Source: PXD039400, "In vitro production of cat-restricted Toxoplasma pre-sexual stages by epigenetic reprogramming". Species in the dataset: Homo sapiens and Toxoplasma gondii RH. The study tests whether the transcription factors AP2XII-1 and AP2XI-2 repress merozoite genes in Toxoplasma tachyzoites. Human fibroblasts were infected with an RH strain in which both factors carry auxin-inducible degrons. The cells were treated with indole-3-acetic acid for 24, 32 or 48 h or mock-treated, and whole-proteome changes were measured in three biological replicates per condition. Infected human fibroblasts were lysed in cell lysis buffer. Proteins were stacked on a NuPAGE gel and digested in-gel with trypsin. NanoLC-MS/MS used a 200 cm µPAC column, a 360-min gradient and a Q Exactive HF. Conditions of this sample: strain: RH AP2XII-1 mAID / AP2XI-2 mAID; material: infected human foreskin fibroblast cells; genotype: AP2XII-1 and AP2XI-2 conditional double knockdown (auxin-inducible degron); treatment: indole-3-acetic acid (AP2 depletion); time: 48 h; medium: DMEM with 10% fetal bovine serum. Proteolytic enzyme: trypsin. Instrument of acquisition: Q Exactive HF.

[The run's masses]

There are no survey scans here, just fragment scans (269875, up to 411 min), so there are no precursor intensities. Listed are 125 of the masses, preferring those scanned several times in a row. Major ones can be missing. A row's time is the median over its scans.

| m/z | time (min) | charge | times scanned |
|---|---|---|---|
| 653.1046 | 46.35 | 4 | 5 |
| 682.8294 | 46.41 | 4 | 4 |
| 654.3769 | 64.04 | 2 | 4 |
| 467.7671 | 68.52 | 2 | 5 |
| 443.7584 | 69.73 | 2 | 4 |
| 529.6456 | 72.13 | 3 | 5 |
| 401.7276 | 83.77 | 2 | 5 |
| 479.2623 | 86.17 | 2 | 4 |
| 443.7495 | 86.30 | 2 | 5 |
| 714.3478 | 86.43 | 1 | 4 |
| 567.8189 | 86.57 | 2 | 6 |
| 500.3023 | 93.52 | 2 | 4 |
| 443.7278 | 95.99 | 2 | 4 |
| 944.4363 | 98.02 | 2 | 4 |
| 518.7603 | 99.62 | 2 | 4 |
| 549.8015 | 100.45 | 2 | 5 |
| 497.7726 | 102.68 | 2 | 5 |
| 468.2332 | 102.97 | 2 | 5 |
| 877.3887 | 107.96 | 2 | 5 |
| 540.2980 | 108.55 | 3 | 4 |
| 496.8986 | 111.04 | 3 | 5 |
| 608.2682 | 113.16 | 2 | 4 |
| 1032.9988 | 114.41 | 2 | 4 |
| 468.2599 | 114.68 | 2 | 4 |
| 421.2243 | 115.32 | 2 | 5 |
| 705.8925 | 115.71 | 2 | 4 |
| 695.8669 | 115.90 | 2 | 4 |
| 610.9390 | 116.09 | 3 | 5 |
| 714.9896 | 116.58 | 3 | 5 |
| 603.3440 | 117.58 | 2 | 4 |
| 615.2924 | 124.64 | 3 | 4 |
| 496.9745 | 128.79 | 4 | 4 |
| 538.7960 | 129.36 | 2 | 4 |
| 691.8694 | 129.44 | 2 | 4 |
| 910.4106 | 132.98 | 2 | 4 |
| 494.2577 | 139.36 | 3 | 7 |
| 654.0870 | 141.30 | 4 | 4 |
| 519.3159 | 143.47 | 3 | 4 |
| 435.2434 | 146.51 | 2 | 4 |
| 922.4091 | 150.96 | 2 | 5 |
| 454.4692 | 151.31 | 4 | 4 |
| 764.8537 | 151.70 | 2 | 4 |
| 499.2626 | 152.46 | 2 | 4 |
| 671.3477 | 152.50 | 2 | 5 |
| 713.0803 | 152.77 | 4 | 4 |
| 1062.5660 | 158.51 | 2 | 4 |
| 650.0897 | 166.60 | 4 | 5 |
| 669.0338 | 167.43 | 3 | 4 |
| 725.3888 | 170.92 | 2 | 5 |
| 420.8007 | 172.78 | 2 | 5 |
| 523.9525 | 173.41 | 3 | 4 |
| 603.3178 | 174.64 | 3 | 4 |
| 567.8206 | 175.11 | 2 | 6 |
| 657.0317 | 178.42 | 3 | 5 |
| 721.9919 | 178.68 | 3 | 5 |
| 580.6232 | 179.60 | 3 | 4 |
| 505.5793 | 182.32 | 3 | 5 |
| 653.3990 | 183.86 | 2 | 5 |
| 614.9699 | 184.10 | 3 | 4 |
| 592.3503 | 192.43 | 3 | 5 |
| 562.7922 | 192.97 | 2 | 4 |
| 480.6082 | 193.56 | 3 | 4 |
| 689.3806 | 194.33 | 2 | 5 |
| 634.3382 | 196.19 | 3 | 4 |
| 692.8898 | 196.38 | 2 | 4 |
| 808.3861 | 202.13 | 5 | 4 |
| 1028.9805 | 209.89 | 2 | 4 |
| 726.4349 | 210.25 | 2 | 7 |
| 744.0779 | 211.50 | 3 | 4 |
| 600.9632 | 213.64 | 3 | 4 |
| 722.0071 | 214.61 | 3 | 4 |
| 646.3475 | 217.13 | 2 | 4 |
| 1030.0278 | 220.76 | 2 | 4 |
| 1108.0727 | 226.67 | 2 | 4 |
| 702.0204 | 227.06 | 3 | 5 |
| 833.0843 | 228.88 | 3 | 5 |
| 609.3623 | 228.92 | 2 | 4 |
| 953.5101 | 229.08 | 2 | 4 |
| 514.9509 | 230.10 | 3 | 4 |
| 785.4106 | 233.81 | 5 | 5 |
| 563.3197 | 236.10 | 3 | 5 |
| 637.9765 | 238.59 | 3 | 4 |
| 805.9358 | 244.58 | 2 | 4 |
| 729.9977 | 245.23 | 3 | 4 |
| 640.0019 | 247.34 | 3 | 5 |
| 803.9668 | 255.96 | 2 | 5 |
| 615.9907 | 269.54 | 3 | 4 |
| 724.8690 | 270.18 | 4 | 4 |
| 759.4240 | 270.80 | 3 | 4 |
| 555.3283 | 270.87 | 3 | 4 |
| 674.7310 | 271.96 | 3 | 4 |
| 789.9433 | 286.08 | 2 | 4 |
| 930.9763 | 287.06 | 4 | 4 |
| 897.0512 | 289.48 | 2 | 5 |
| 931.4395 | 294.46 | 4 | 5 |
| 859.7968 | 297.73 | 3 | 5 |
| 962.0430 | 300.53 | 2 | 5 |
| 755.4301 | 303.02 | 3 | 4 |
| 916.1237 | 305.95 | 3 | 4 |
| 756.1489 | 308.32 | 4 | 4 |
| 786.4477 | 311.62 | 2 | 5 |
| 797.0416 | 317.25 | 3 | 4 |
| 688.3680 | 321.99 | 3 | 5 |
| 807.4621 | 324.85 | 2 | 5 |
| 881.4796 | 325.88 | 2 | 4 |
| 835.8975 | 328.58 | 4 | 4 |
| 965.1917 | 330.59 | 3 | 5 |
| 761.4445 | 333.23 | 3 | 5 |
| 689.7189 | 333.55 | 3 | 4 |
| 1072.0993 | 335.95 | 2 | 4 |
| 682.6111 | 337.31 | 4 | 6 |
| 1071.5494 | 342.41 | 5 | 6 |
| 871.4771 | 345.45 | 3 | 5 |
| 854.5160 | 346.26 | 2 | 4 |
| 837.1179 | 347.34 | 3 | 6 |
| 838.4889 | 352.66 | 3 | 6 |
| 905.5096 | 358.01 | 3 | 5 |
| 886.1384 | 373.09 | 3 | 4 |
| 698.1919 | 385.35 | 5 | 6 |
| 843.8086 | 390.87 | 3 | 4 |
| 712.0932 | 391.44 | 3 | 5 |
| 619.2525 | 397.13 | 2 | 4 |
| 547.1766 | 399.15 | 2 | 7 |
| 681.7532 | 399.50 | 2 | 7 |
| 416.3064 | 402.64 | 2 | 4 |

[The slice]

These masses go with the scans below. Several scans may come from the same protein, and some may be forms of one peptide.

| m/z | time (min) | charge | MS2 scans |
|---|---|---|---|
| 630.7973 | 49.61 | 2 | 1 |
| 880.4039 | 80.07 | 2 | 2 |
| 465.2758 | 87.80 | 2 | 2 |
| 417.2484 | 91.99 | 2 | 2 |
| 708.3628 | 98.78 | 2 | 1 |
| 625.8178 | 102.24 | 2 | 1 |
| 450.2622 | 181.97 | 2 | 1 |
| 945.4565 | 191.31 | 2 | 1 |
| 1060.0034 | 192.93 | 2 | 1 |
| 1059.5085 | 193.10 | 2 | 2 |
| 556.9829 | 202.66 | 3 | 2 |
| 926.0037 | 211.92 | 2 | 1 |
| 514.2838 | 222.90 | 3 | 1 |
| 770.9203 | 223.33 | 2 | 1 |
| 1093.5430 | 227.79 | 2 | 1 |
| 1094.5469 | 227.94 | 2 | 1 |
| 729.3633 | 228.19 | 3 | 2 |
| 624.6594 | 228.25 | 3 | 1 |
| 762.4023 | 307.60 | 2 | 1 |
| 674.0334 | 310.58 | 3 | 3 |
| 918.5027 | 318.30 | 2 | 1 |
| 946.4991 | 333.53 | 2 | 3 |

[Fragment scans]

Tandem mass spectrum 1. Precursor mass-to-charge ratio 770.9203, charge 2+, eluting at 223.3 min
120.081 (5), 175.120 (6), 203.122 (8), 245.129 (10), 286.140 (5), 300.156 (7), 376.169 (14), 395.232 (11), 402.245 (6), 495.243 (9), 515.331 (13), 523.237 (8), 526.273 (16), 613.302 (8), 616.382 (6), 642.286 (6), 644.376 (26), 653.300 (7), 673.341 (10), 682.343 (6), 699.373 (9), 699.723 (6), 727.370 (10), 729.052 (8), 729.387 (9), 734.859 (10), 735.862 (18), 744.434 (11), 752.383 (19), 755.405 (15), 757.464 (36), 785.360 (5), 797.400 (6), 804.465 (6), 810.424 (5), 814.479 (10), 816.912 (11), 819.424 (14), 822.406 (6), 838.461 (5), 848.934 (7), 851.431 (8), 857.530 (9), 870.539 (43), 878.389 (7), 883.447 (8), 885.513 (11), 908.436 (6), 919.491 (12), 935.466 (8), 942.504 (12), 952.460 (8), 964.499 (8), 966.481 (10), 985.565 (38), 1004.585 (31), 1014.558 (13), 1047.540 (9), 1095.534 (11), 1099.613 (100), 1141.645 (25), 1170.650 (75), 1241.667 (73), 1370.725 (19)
Explained peaks:
y1 175.120
b3 300.156
y3 402.245
y4 515.331
y5 644.376
b7-H2O 653.300
y6 757.464
y7 870.539
y8 985.565
y9 1099.613
y10 1170.650
y11 1241.667
y12 1370.725
Best candidate: AVEAANDLLEIINR (confidence 99%)

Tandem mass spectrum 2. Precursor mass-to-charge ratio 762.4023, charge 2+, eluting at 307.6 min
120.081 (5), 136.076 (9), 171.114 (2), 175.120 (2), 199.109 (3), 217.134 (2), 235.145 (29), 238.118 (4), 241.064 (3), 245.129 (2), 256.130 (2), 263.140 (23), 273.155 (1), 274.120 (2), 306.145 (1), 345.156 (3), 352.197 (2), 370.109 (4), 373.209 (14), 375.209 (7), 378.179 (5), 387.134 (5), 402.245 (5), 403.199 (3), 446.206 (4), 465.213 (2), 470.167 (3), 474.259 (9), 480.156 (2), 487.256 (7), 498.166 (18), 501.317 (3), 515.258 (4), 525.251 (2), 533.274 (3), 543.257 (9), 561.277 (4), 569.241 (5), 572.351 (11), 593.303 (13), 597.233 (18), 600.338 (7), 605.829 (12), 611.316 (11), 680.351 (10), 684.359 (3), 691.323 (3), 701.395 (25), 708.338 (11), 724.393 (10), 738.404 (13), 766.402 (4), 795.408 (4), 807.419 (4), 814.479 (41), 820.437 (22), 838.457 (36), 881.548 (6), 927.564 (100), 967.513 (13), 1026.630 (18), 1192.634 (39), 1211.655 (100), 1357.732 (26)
Explained peaks:
y1 175.120
b2 241.064
b3 370.109
y4 402.245
a4 470.167
b4-H2O 480.156
b4 498.166
y5 501.317
a5 569.241
y6 572.351
b5 597.233
y7 701.395
y8 814.479
y9 927.564
y10 1026.630
Best candidate: C[Pyro-carbamidomethyl]PEQVLIEAVGGIR (confidence 75%); alternatively other (confidence 25%)

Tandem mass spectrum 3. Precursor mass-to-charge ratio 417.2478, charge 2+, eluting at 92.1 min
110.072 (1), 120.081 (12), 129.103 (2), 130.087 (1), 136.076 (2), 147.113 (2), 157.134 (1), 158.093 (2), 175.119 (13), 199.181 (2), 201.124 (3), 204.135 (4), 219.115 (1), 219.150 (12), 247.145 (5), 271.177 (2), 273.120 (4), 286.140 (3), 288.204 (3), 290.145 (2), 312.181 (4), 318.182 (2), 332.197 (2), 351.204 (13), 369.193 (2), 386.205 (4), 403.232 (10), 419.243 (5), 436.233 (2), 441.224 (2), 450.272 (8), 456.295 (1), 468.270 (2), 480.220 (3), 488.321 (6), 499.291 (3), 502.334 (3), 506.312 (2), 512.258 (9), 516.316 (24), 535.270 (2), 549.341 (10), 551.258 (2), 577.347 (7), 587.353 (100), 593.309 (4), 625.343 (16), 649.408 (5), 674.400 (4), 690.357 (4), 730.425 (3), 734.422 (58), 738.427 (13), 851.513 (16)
Explained peaks:
imm F 120.081
y1-NH3 158.093
y1 175.119
internal FA 219.115
a2 219.150
b2 247.145
y2-NH3 273.120
y2 290.145
b3 318.182
internal FAL 332.197
y3-NH3 386.205
y3 403.232
y4-NH3 499.291
y4 516.316
y5 587.353
y6 734.422
Best candidate: VFALIDR (confidence 99%)

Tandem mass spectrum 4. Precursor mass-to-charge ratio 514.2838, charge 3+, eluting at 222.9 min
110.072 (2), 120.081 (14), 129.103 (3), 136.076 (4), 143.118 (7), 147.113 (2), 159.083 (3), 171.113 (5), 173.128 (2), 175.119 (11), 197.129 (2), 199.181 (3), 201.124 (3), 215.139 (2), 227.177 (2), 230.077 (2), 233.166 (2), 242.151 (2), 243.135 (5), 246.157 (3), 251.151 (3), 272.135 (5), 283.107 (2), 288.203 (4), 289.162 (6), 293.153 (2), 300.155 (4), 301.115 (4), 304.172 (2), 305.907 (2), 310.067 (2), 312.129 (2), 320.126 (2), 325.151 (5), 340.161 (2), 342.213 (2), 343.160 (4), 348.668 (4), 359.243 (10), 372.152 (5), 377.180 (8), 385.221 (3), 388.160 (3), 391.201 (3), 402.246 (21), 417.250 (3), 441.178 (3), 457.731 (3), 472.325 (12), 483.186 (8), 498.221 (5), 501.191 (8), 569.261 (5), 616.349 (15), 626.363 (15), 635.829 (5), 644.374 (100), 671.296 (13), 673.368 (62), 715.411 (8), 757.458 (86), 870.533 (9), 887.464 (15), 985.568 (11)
Same neutral mass as scan 1, at another charge and at about the same time. Recurring here: that scan's b3, y1, y3, y5, y6 and y8.
Explained peaks:
a2 143.118
b2 171.113
y1 175.119
internal LL-CO 199.181
internal LE-CO 215.139
internal LL 227.177
internal ND 230.077
internal LE 243.135
y2-NH3 272.135
y2 289.162
b3 300.155
internal AND 301.115
internal NDL 343.160
internal AAND 372.152
y3-NH3 385.221
y3 402.246
y5-H2O 626.363
y5 644.374
b7 671.296
y6 757.458
y8 985.568
Best candidate: AVEAANDLLEIINR (confidence 99%)

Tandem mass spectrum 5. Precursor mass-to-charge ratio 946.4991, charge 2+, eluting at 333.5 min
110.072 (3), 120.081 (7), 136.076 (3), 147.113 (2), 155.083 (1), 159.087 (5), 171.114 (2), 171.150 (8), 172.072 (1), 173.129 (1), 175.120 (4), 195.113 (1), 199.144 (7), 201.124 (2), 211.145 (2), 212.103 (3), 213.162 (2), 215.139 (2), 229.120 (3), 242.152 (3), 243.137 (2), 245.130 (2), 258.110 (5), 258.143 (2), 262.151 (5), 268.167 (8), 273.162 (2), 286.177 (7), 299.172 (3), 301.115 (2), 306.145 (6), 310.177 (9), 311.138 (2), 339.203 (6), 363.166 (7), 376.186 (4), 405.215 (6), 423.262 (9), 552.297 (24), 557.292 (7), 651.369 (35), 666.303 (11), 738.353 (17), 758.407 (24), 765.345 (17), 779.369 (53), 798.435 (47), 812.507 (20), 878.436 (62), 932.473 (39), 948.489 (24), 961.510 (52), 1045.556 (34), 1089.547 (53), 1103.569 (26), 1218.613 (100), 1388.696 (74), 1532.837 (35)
Explained peaks:
imm F 120.081
imm Y 136.076
y1 147.113
internal GL 171.114
a2 171.150
b2 199.144
internal VE-CO 201.124
internal LE-CO 215.139
internal VE 229.120
internal LE 243.137
internal EQ 258.110
internal VSA 258.143
b3-H2O 268.167
b3 286.177
internal SAF 306.145
y2 310.177
internal YF 311.138
b4-H2O 339.203
internal SAFG 363.166
internal FVE 376.186
internal VSAF 405.215
y3 423.262
y4 552.297
y5 651.369
y6 798.435
y7 961.510
y8 1089.547
y9 1218.613
y11 1388.696
Best candidate: VVSAFGLEQYFVELYK (confidence 99%)

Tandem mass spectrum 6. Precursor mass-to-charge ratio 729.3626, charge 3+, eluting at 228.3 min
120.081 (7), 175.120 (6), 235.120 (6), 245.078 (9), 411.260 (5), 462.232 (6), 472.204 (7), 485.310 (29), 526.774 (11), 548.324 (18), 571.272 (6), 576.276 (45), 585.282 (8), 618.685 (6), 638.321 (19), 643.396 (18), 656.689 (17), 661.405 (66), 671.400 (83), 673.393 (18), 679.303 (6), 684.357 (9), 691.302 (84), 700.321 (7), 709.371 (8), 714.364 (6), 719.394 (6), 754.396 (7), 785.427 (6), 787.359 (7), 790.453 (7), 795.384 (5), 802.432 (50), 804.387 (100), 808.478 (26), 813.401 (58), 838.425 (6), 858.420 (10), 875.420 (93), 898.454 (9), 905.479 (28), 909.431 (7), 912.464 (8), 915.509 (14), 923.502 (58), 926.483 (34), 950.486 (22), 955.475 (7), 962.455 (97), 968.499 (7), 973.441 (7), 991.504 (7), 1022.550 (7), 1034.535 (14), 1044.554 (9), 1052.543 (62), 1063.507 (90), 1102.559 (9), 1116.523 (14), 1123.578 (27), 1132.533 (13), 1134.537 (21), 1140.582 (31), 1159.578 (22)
Explained peaks:
imm F 120.081
y1 175.120
b2 235.120
internal DE 245.078
internal PSIL 411.260
y4 462.232
b9²⁺ 526.774
b5 548.324
y5 576.276
b6-H2O 643.396
b6 661.405
y6 691.302
y7-NH3 787.359
b7-H2O 790.453
y7 804.387
b7 808.478
y8 875.420
b17²⁺ 898.454
b8-H2O 905.479
b8 923.502
y9 962.455
b9-H2O 1034.535
b9 1052.543
y10 1063.507
y11-H2O 1116.523
b10 1123.578
y11 1134.537
Best candidate: HPSILIFDEATSALDNASER (confidence 99%)

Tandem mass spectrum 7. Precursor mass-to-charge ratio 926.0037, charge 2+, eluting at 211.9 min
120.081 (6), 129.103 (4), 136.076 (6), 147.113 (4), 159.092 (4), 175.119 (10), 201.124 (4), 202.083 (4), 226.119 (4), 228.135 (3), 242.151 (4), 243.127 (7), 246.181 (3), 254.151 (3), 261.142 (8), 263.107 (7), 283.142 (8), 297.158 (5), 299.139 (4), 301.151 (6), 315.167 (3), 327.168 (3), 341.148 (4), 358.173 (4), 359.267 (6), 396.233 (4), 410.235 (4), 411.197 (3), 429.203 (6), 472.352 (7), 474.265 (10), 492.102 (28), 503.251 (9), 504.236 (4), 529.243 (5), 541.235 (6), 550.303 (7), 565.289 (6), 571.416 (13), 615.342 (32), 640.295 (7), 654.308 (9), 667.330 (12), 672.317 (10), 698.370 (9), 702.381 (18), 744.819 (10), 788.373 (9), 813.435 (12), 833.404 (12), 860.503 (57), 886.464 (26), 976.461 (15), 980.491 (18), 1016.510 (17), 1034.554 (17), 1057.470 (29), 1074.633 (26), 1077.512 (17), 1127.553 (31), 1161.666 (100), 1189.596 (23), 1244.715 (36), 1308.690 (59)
Explained peaks:
y1-H2O 129.103
y1 147.113
internal LS 201.124
b2 202.083
internal VGA 228.135
internal GAL 242.151
y2 246.181
b3-H2O 283.142
b3 301.151
internal SVGA 315.167
b4-NH3 341.148
b4 358.173
y3 359.267
b5-H2O 411.197
b5 429.203
y4 472.352
y5 571.416
y13-H2O²⁺ 702.381
y8 860.503
y10 1074.633
b11 1077.512
y11 1161.666
y12-CH4SO 1244.715
y12 1308.690
Best candidate: NSVGALM[Oxidation]STLSSDVLLVK as its M+1 isotope (confidence 99%)

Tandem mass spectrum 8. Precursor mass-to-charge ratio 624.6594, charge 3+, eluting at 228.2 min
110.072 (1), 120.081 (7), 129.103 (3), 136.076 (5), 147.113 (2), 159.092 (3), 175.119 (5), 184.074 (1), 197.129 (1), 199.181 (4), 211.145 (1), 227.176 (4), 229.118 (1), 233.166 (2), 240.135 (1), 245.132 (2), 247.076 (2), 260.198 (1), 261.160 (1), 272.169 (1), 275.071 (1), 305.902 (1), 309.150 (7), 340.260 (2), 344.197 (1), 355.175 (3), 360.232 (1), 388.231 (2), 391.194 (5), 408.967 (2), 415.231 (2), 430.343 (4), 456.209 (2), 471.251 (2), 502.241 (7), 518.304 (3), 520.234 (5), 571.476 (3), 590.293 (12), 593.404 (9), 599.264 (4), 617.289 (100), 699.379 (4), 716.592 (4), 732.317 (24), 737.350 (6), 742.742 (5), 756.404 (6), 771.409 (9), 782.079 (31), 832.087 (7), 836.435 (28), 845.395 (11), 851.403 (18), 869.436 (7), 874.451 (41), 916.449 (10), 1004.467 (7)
Explained peaks:
y1 175.119
a2 199.181
b2 227.176
internal LD 229.118
y5²⁺ 309.150
b3 340.260
y3 391.194
y9²⁺ 502.241
y4 520.234
y5 617.289
y6 732.317
y7 845.395
Best candidate: LLILDEATSALDPESER (confidence 99%)

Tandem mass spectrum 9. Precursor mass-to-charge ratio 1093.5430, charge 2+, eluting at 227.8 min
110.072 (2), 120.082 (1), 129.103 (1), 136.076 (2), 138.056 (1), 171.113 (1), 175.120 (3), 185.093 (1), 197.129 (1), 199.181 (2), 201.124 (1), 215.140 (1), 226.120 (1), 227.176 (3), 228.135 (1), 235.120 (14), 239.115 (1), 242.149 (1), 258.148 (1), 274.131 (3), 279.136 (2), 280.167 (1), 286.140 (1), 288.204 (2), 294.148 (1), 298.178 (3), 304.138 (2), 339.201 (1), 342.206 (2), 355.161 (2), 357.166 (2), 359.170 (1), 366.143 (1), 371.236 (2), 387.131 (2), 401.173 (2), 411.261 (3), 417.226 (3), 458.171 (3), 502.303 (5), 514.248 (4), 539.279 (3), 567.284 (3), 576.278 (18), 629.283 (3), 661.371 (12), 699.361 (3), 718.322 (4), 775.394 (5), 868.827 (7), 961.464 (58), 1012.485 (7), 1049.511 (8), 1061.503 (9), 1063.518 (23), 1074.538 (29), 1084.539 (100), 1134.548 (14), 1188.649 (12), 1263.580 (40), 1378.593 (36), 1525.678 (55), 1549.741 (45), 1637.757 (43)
The same neutral mass as scan 6, in a different charge state. The peaks in common include scan 6's b2, y1, y5, y10 and y11.
Explained peaks:
imm H 110.072
imm F 120.082
y1 175.120
internal PS 185.093
internal IL-CO 199.181
internal SI 201.124
internal IL 227.176
b2 235.120
internal PSI-H2O 280.167
internal PSI 298.178
b3-H2O 304.138
internal PSIL 411.261
b4-H2O 417.226
y5 576.278
y10 1063.518
precursor-H2O²⁺ 1084.539
y11 1134.548
y12 1263.580
y13 1378.593
y14 1525.678
Best candidate: HPSILIFDEATSALDNASER (confidence 90%)

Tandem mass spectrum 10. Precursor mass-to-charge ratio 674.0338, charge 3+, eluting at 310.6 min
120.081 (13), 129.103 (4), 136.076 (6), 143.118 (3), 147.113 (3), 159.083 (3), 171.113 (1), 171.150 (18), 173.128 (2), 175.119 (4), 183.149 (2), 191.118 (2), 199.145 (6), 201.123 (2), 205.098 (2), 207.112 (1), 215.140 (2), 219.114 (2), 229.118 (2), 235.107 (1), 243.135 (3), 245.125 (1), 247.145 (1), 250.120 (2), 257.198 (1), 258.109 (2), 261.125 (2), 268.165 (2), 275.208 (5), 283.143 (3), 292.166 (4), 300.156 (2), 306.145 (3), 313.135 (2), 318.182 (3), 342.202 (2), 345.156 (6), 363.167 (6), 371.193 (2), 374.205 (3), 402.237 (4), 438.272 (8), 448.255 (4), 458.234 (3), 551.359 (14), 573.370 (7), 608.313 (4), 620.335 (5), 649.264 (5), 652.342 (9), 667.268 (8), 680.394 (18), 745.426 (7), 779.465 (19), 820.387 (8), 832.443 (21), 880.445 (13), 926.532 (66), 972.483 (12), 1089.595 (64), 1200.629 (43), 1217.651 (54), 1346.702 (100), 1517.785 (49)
Relative to scan 5, this peptide measures about 128.10 Da heavier. Shared peaks include scan 5's b2 and y1. Shifted by that mass: scan 5's y2 to 438.272 (y3 here), y3 to 551.359 (y4 here), y4 to 680.394 (y5 here), y5 to 779.465 (y6 here), y6 to 926.532 (y7 here).
Explained peaks:
imm F 120.081
y1-H2O 129.103
imm Y 136.076
internal GL-CO 143.118
y1 147.113
internal GL 171.113
a2 171.150
internal AF-CO 191.118
b2 199.145
internal VE-CO 201.123
internal FG 205.098
internal LE-CO 215.140
internal AF 219.114
internal VE 229.118
internal LE 243.135
internal FV 247.145
y2-H2O 257.198
internal EQ 258.109
b3-H2O 268.165
y2 275.208
internal YK 292.166
internal GLE 300.156
internal SAF 306.145
internal FGL 318.182
internal VEL 342.202
internal SAFG 363.167
internal LEQ 371.193
y3 438.272
y4 551.359
y5 680.394
y6 779.465
y13²⁺ 832.443
y7 926.532
y8 1089.595
y9-NH3 1200.629
y9 1217.651
y10 1346.702
Best candidate: VVSAFGLEQYFVELYKK (confidence 99%)

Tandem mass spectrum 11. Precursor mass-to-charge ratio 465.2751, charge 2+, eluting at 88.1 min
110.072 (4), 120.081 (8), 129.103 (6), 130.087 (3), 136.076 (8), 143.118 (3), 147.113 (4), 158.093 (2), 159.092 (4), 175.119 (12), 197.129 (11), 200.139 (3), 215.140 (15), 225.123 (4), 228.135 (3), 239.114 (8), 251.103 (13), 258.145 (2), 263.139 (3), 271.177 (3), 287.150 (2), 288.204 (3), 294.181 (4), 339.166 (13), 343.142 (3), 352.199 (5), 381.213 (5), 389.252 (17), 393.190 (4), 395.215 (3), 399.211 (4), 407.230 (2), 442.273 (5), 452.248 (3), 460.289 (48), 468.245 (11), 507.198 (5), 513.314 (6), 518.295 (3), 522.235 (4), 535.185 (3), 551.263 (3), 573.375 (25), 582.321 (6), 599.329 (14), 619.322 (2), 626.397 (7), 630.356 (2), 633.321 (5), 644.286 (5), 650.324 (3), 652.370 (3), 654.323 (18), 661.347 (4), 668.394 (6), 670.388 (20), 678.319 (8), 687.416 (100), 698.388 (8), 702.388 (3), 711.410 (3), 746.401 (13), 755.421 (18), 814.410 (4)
Explained peaks:
y1-NH3 158.093
y1 175.119
internal IN-CO 200.139
a2 215.140
b2-H2O 225.123
internal IN 228.135
y2-NH3 271.177
y2 288.204
b3-H2O 339.166
y3 389.252
b4-H2O 452.248
y4 460.289
y5 573.375
y6-NH3 670.388
y6 687.416
Best candidate: EINLATLR (confidence 99%)

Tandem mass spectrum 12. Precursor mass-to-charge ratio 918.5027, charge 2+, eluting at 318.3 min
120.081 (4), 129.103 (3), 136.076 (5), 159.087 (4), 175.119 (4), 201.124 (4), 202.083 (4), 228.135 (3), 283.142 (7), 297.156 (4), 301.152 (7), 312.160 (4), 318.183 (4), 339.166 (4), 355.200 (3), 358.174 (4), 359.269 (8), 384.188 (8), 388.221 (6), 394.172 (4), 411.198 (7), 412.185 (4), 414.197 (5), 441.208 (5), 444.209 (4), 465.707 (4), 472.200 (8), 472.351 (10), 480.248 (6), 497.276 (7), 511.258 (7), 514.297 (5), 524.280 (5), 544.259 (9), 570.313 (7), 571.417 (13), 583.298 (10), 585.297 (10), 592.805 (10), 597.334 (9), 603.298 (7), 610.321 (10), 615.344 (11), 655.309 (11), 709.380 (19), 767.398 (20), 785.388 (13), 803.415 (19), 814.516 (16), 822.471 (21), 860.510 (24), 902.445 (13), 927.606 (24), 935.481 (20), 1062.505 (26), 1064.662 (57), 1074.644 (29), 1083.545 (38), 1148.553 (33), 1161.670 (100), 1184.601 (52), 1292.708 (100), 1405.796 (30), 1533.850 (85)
Explained peaks:
y1-H2O 129.103
internal LS 201.124
b2 202.083
internal VGA 228.135
b3-H2O 283.142
b3 301.152
b4 358.174
y3 359.269
b5-H2O 411.198
b5-NH3 412.185
y4 472.351
b6-H2O 524.280
y5 571.417
y8 860.510
y10 1074.644
b12 1148.553
y11 1161.670
y12 1292.708
y13 1405.796
y15 1533.850
Best candidate: NSVGALMSTLSSDVLLVK as its M+2 isotope (confidence 99%)

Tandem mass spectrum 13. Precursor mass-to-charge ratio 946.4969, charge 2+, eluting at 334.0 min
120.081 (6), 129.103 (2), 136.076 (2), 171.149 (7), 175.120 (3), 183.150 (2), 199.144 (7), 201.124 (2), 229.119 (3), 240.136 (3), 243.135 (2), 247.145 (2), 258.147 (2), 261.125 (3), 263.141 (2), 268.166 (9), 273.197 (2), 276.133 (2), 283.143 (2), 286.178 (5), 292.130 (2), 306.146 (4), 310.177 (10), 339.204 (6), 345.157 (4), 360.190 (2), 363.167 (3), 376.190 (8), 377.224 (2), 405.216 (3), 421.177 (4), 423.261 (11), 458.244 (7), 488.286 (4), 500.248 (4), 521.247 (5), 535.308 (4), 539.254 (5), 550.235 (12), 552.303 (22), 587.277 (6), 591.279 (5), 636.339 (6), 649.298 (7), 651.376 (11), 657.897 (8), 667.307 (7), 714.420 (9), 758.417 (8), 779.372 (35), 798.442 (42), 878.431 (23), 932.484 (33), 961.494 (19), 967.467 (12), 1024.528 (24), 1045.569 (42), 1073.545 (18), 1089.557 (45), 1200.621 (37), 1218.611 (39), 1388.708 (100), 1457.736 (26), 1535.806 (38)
Same precursor as scan 5. The peaks in common include scan 5's y3, y4, y5, y6, y7, y8, y9 and y11.
Explained peaks:
imm F 120.081
y1-H2O 129.103
imm Y 136.076
a2 171.149
b2 199.144
internal VE-CO 201.124
internal VE 229.119
internal VSA-H2O 240.136
internal LE 243.135
internal FV 247.145
internal VSA 258.147
b3-H2O 268.166
internal AFG 276.133
b3 286.178
internal QY 292.130
internal SAF 306.146
y2 310.177
b4-H2O 339.204
internal SAFG 363.167
internal FVE 376.190
internal VSAF 405.216
y3 423.261
internal YFVE 539.254
y4 552.303
y5 651.376
y6 798.442
y7 961.494
y8 1089.557
y9 1218.611
y11 1388.708
y12 1535.806
Best candidate: VVSAFGLEQYFVELYK (confidence 99%)

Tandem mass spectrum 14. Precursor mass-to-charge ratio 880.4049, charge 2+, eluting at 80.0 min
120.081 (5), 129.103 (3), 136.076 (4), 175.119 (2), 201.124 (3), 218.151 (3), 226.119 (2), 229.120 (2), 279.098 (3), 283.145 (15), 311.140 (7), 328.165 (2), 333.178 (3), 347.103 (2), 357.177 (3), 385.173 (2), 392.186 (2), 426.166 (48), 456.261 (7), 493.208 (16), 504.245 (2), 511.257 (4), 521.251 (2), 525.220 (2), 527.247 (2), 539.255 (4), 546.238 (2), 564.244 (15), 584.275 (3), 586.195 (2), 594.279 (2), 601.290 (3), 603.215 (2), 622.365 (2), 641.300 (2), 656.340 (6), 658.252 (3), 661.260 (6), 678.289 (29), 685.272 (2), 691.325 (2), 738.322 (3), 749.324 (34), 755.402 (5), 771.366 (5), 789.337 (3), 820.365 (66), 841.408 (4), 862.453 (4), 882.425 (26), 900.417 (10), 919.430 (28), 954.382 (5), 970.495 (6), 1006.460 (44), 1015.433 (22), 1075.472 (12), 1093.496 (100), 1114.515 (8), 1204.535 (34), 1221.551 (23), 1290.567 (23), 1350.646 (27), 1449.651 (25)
Explained peaks:
imm F 120.081
y1-H2O 129.103
imm Y 136.076
y2-NH3 201.124
y2 218.151
internal DL 229.120
internal YD 279.098
a2 283.145
b2 311.140
internal AANA 328.165
y3 333.178
internal AC[Carbamidomethyl]D 347.103
internal DLQ 357.177
b3 426.166
y4 493.208
a4 511.257
b4 539.255
y5-H2O 546.238
y5 564.244
y6-NH3 661.260
y6 678.289
y7 749.324
y8 820.365
y9 919.430
y10 1006.460
y11-H2O 1075.472
y11 1093.496
y12-NH3 1204.535
y12 1221.551
y14 1449.651
Best candidate: FYDLQSSVAANAC[Carbamidomethyl]DAK (confidence 99%)

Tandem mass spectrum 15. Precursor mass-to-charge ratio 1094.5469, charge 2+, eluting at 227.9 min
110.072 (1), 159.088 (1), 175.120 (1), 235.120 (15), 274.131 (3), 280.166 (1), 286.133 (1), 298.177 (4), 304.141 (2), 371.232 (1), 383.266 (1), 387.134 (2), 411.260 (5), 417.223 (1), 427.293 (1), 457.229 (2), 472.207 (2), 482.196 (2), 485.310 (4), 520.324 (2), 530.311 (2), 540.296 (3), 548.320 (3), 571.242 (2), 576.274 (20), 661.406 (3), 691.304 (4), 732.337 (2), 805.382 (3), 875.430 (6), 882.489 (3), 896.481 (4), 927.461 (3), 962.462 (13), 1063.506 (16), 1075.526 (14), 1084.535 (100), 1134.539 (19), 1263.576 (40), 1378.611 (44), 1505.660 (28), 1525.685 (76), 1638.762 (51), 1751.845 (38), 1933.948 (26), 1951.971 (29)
Explained peaks:
imm H 110.072
y1 175.120
b2 235.120
internal PSI-H2O 280.166
internal PSI 298.177
b3-H2O 304.141
internal PSIL 411.260
b4-H2O 417.223
internal SILI 427.293
a5 520.324
b5-H2O 530.311
b5 548.320
y5 576.274
b6 661.406
y6 691.304
y8 875.430
y9 962.462
y10 1063.506
precursor-H2O²⁺ 1084.535
y11 1134.539
y12 1263.576
y13 1378.611
y14 1525.685
y15 1638.762
y16 1751.845
y18-H2O 1933.948
y18 1951.971
Best candidate: HPSILIFDEATSALDNASER as its M+2 isotope (confidence 99%)

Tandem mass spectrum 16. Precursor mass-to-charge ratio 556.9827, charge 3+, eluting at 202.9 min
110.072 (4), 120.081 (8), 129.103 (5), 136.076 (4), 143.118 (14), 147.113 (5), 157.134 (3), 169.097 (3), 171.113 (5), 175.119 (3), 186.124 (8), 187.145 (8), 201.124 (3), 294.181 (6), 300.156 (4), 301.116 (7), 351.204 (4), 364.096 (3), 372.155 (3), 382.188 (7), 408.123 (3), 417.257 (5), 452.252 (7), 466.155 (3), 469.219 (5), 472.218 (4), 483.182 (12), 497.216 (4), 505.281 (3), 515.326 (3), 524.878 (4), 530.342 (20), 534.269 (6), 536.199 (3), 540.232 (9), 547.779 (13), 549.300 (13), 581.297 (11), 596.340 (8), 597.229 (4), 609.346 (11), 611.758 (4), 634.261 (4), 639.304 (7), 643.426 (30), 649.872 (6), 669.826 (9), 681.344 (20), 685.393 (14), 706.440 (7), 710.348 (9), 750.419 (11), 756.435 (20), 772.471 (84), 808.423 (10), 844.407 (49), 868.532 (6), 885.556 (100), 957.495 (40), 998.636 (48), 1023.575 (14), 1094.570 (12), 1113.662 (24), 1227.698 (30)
Relative to scan 4, the neutral mass is about 128.10 Da heavier. The peaks in common include that scan's b2 and b3. Shifted by that mass: scan 4's y2 to 417.257 (y3 here), y3 to 530.342 (y4 here), y5 to 772.471 (y6 here), y6 to 885.556 (y7 here), y8 to 1113.662 (y9 here).
Explained peaks:
y1-H2O 129.103
a2 143.118
y1 147.113
b2 171.113
b3 300.156
internal AND 301.116
y3 417.257
y4 530.342
y5 643.426
y11²⁺ 649.872
y12²⁺ 685.393
y6 772.471
y7-NH3 868.532
y7 885.556
y8 998.636
y9 1113.662
y10 1227.698
Best candidate: AVEAANDLLEIINRK (confidence 99%)

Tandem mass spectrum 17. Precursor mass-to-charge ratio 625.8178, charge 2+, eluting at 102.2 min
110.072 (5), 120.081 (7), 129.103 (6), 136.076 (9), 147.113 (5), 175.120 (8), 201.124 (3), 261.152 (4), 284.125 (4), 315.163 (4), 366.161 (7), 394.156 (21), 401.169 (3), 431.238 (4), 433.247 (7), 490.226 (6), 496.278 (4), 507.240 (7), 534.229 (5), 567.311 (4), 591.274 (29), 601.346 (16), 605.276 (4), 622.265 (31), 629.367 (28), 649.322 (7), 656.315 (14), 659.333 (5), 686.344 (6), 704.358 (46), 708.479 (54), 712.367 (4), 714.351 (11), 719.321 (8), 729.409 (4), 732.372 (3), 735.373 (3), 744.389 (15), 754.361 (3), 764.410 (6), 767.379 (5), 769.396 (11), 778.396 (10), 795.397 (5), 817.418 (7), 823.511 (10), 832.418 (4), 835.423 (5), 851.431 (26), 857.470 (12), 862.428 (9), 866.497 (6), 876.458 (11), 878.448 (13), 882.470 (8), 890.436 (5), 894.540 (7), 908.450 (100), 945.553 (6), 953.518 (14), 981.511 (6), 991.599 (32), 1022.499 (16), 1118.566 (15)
Explained peaks:
imm H 110.072
y1-H2O 129.103
y1 147.113
y2-NH3 201.124
a3 366.161
b3 394.156
y4 433.247
b4 507.240
b5 622.265
y6 629.367
b6 719.321
y7 744.389
y8 857.470
Best candidate: C[Pyro-carbamidomethyl]LHLDPVSQAK (confidence 70%); alternatively other (confidence 30%)

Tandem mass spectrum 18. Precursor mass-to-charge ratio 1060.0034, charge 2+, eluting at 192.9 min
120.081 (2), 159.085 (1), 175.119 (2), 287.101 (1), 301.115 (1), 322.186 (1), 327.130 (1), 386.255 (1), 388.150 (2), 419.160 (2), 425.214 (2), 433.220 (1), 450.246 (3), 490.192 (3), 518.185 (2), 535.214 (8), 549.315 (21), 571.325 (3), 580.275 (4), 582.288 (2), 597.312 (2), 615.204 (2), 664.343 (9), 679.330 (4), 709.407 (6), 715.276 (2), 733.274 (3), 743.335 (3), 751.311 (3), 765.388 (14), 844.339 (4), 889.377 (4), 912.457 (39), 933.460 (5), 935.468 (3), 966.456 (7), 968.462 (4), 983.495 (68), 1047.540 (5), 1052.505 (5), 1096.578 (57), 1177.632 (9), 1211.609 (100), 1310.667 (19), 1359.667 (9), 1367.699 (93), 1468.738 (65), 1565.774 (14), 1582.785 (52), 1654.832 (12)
Explained peaks:
imm F 120.081
y1 175.119
internal DNA 301.115
y2 322.186
y3-NH3 433.220
y3 450.246
b5-NH3 518.185
b5 535.214
y4 549.315
y5 664.343
b7-NH3 733.274
y6 765.388
b9-NH3 889.377
y7 912.457
y8-NH3 966.456
y8 983.495
y9 1096.578
y10 1211.609
y11 1310.667
y12 1367.699
y13 1468.738
y14-NH3 1565.774
y14 1582.785
Best candidate: FSDNANTGVDIAFTDVQFR as its M+2 isotope (confidence 98%)

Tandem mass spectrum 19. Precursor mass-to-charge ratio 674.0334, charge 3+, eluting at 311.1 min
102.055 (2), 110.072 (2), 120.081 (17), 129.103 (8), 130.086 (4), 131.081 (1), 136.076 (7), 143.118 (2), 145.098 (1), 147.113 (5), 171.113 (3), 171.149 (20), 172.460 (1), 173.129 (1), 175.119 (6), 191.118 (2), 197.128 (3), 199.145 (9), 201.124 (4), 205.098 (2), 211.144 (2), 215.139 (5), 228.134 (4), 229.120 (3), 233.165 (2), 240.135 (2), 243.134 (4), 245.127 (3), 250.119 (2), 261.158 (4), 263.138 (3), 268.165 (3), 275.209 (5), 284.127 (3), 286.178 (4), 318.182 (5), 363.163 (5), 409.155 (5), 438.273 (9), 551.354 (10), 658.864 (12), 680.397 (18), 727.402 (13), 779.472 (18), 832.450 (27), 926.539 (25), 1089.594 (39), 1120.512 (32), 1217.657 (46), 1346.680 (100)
The same precursor as scan 10. Shared peaks include that scan's y4, y5, y6, y7, y8, y9, y10 and y13²⁺.
Explained peaks:
imm E 102.055
imm F 120.081
y1-H2O 129.103
y1-NH3 130.086
imm Y 136.076
internal GL-CO 143.118
y1 147.113
internal GL 171.113
a2 171.149
b2 199.145
internal VE-CO 201.124
internal FG 205.098
internal LE-CO 215.139
internal VE 229.120
internal LE 243.134
b3-H2O 268.165
y2 275.209
b3 286.178
internal FGL 318.182
y3 438.273
y4 551.354
y5 680.397
y6 779.472
y13²⁺ 832.450
y7 926.539
y8 1089.594
y9 1217.657
y10 1346.680
Best candidate: VVSAFGLEQYFVELYKK (confidence 99%)

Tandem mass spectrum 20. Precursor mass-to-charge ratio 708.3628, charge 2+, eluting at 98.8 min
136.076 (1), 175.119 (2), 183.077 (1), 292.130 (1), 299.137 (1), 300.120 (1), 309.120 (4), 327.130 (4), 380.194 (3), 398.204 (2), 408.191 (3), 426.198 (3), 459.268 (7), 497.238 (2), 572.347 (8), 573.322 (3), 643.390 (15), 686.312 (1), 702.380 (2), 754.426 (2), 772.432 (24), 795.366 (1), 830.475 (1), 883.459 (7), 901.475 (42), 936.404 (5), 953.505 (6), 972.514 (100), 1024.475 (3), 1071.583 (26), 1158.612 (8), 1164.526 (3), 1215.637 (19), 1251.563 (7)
Explained peaks:
y1 175.119
b2-H2O 183.077
b4-H2O 327.130
b5-H2O 426.198
y4 459.268
b6-H2O 497.238
y5 572.347
y6 643.390
y7-H2O 754.426
y7 772.432
y8-H2O 883.459
y8 901.475
y9 972.514
y10 1071.583
y11 1158.612
y12 1215.637
Best candidate: EAGSVAEEALGNIR (confidence 99%)

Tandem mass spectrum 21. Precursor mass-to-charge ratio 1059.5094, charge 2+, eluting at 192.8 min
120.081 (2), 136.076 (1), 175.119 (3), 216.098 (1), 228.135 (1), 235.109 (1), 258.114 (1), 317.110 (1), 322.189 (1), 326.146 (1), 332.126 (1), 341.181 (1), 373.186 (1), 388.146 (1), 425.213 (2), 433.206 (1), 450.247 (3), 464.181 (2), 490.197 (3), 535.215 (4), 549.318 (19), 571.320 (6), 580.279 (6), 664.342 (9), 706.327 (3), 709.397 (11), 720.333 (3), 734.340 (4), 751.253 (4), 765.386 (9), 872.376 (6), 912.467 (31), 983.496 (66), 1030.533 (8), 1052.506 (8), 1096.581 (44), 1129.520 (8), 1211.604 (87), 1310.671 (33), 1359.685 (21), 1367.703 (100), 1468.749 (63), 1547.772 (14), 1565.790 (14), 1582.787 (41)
Explained peaks:
imm F 120.081
y1 175.119
internal NT 216.098
internal VQ 228.135
b2 235.109
internal SDN 317.110
y2 322.189
b3-H2O 332.126
internal SDNA 388.146
y3 450.247
b4 464.181
b5 535.215
y4 549.318
y5 664.342
y6 765.386
y7 912.467
y8 983.496
y9 1096.581
y10 1211.604
y11 1310.671
y12 1367.703
y13 1468.749
y14-NH3 1565.790
y14 1582.787
Best candidate: FSDNANTGVDIAFTDVQFR as its M+1 isotope (confidence 99%)

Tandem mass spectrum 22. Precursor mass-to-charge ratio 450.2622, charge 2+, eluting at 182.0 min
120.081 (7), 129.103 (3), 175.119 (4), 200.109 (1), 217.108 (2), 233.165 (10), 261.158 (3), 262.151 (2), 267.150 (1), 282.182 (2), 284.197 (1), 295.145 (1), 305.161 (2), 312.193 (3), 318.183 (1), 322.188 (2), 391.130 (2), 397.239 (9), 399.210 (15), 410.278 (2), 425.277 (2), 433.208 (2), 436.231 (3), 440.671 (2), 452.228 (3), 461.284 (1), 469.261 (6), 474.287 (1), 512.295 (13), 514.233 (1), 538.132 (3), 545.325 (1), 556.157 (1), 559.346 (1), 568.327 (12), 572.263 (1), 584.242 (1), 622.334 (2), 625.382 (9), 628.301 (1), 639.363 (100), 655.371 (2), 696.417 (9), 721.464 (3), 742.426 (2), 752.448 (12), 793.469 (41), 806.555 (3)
Explained peaks:
imm F 120.081
y1 175.119
a2 233.165
b2 261.158
internal FF-CO 267.150
internal IAV 284.197
internal FF 295.145
y2-NH3 305.161
internal AVF 318.183
y2 322.188
y3-NH3 452.228
y3 469.261
y4 568.327
y5-NH3 622.334
y5 639.363
y6 752.448
Best candidate: FIAVFFR (confidence 99%)

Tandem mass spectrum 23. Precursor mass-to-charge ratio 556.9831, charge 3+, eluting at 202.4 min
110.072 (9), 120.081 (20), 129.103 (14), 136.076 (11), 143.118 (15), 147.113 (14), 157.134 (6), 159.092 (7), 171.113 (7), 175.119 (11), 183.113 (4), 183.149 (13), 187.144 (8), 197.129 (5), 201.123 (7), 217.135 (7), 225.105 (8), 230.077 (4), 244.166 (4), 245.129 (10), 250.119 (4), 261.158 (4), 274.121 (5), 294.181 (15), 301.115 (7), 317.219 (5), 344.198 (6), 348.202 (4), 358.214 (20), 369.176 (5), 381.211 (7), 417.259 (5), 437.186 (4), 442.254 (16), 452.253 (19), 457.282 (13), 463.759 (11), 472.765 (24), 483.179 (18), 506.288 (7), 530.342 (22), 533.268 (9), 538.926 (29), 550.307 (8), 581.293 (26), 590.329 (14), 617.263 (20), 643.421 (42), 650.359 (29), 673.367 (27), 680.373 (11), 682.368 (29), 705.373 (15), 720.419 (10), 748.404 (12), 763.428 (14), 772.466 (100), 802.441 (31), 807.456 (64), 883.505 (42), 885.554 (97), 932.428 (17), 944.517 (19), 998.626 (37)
Same precursor as scan 16. Shared peaks include scan 16's b2, y1, y3, y4, y5, y6, y7 and y8.
Explained peaks:
y1-H2O 129.103
a2 143.118
y1 147.113
b2 171.113
internal AND 301.115
y3 417.259
y4 530.342
y5 643.421
y6 772.466
y7 885.554
y8 998.626
Best candidate: AVEAANDLLEIINRK (confidence 99%)

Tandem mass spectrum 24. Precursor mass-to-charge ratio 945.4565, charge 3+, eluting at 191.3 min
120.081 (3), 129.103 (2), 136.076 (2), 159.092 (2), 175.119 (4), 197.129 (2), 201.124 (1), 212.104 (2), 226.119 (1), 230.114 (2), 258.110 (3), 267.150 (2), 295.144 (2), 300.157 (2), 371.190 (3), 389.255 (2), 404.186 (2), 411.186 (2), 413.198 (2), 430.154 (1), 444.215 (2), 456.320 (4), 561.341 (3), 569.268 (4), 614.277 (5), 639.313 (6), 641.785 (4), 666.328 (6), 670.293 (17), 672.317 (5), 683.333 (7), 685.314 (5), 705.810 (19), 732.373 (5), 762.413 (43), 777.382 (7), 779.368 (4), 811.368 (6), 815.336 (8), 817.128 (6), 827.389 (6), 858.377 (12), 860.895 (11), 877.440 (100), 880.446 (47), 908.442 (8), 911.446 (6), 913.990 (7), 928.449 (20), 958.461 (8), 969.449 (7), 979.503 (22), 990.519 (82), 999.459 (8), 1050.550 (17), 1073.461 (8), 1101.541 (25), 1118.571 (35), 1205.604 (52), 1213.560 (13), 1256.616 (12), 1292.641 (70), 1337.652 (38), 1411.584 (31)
Explained peaks:
imm F 120.081
imm W 159.092
y1 175.119
internal LS 201.124
a2 230.114
b2 258.110
internal ELG 300.157
b3 371.190
y3 389.255
b4-NH3 411.186
y5 561.341
b11-H2O²⁺ 641.785
b12-H2O²⁺ 670.293
b13-H2O²⁺ 705.810
y7 762.413
b16²⁺ 858.377
y8 877.440
y9 990.519
y10-NH3 1101.541
y10 1118.571
y11 1205.604
y12 1292.641
b13-NH3 1411.584
Best candidate: QELGWFDTHDAGALSSQIDSNTATIR as its M+1 isotope (confidence 90%)

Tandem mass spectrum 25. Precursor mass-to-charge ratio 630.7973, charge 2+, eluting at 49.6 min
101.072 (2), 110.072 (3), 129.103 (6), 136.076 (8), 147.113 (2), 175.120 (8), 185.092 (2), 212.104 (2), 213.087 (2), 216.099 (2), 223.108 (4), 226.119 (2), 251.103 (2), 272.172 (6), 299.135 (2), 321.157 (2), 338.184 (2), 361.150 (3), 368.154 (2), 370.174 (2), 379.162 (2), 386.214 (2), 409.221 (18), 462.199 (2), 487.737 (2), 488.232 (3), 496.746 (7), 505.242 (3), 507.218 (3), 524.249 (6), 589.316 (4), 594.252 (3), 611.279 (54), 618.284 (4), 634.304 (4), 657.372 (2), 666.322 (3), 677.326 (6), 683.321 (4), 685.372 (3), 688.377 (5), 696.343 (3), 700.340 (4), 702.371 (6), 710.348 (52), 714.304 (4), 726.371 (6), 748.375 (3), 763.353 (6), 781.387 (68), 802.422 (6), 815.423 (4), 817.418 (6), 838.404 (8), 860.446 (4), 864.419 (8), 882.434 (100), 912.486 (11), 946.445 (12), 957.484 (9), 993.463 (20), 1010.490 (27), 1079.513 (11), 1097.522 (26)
Explained peaks:
imm Q 101.072
imm Y 136.076
y1 175.120
internal SQ 216.099
a2 223.108
b2 251.103
y2-NH3 321.157
y2 338.184
b3-H2O 361.150
b3 379.162
y3 409.221
b4-H2O 462.199
y9-H2O²⁺ 496.746
y4-NH3 507.218
y4 524.249
y5-NH3 594.252
y5 611.279
y6 710.348
y7 781.387
y8-H2O 864.419
y8 882.434
y9-NH3 993.463
y9 1010.490
y10-H2O 1079.513
y10 1097.522
Best candidate: YSQTAVSDAYR (confidence 99%)

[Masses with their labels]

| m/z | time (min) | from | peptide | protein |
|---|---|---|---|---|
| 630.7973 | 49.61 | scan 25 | YSQTAVSDAYR | ATP-binding cassette protein subfamily B member 1 (A0A0F7V2P0) |
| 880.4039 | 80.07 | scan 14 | FYDLQSSVAANAC[Carbamidomethyl]DAK | ATP-binding cassette protein subfamily B member 1 (A0A0F7V2P0) |
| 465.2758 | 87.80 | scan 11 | EINLATLR | ATP-binding cassette protein subfamily B member 1 (A0A0F7V2P0) |
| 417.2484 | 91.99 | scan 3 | VFALIDR | ATP-binding cassette protein subfamily B member 1 (A0A0F7V2P0) |
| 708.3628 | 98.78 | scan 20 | EAGSVAEEALGNIR | ATP-binding cassette protein subfamily B member 1 (A0A0F7V2P0) |
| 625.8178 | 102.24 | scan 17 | C[Pyro-carbamidomethyl]LHLDPVSQAK (uncertain) | ATP-binding cassette protein subfamily B member 1 (A0A0F7V2P0), if the peptide is right |
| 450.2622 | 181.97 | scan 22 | FIAVFFR | ATP-binding cassette protein subfamily B member 1 (A0A0F7V2P0) |
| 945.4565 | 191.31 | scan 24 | QELGWFDTHDAGALSSQIDSNTATIR as its M+1 isotope | ATP-binding cassette protein subfamily B member 1 (A0A0F7V2P0) |
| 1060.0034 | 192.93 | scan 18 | FSDNANTGVDIAFTDVQFR as its M+2 isotope | ATP-binding cassette protein subfamily B member 1 (A0A0F7V2P0) |
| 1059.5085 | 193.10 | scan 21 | FSDNANTGVDIAFTDVQFR as its M+1 isotope | ATP-binding cassette protein subfamily B member 1 (A0A0F7V2P0) |
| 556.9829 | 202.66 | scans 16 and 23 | AVEAANDLLEIINRK | ATP-binding cassette protein subfamily B member 1 (A0A0F7V2P0) |
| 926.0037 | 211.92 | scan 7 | NSVGALM[Oxidation]STLSSDVLLVK as its M+1 isotope | ATP-binding cassette protein subfamily B member 1 (A0A0F7V2P0) |
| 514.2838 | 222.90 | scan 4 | AVEAANDLLEIINR | ATP-binding cassette protein subfamily B member 1 (A0A0F7V2P0) |
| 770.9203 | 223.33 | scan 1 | AVEAANDLLEIINR | ATP-binding cassette protein subfamily B member 1 (A0A0F7V2P0) |
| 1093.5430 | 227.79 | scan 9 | HPSILIFDEATSALDNASER | ATP-binding cassette protein subfamily B member 1 (A0A0F7V2P0) |
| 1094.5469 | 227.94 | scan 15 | HPSILIFDEATSALDNASER as its M+2 isotope | ATP-binding cassette protein subfamily B member 1 (A0A0F7V2P0) |
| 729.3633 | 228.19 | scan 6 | HPSILIFDEATSALDNASER | ATP-binding cassette protein subfamily B member 1 (A0A0F7V2P0) |
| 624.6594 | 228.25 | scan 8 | LLILDEATSALDPESER | ATP-binding cassette protein subfamily B member 1 (A0A0F7V2P0) |
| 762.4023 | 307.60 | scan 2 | C[Pyro-carbamidomethyl]PEQVLIEAVGGIR (uncertain) | ATP-binding cassette protein subfamily B member 1 (A0A0F7V2P0), if the peptide is right |
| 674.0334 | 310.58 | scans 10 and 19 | VVSAFGLEQYFVELYKK | ATP-binding cassette protein subfamily B member 1 (A0A0F7V2P0) |
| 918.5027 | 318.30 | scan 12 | NSVGALMSTLSSDVLLVK as its M+2 isotope | ATP-binding cassette protein subfamily B member 1 (A0A0F7V2P0) |
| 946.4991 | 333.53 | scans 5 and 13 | VVSAFGLEQYFVELYK | ATP-binding cassette protein subfamily B member 1 (A0A0F7V2P0) |

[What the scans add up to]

- Scans 1, 3, 4, 5, 6, 7, 8, 9, 10, 11, 12, 13, 14, 15, 16, 18, 19, 20, 21, 22, 23, 24 and 25: 15 peptides of ATP-binding cassette protein subfamily B member 1 (BN1205_074080, A0A0F7V2P0, Toxoplasma gondii). These scans cover residues 135-160, 215-239, 357-371, 459-466, 548-567, 769-775, 842-859, 945-961, 1046-1052, 1066-1084, 1127-1142 and 1254-1270 of its 1345 residues. Scans 2 and 17 may belong here too.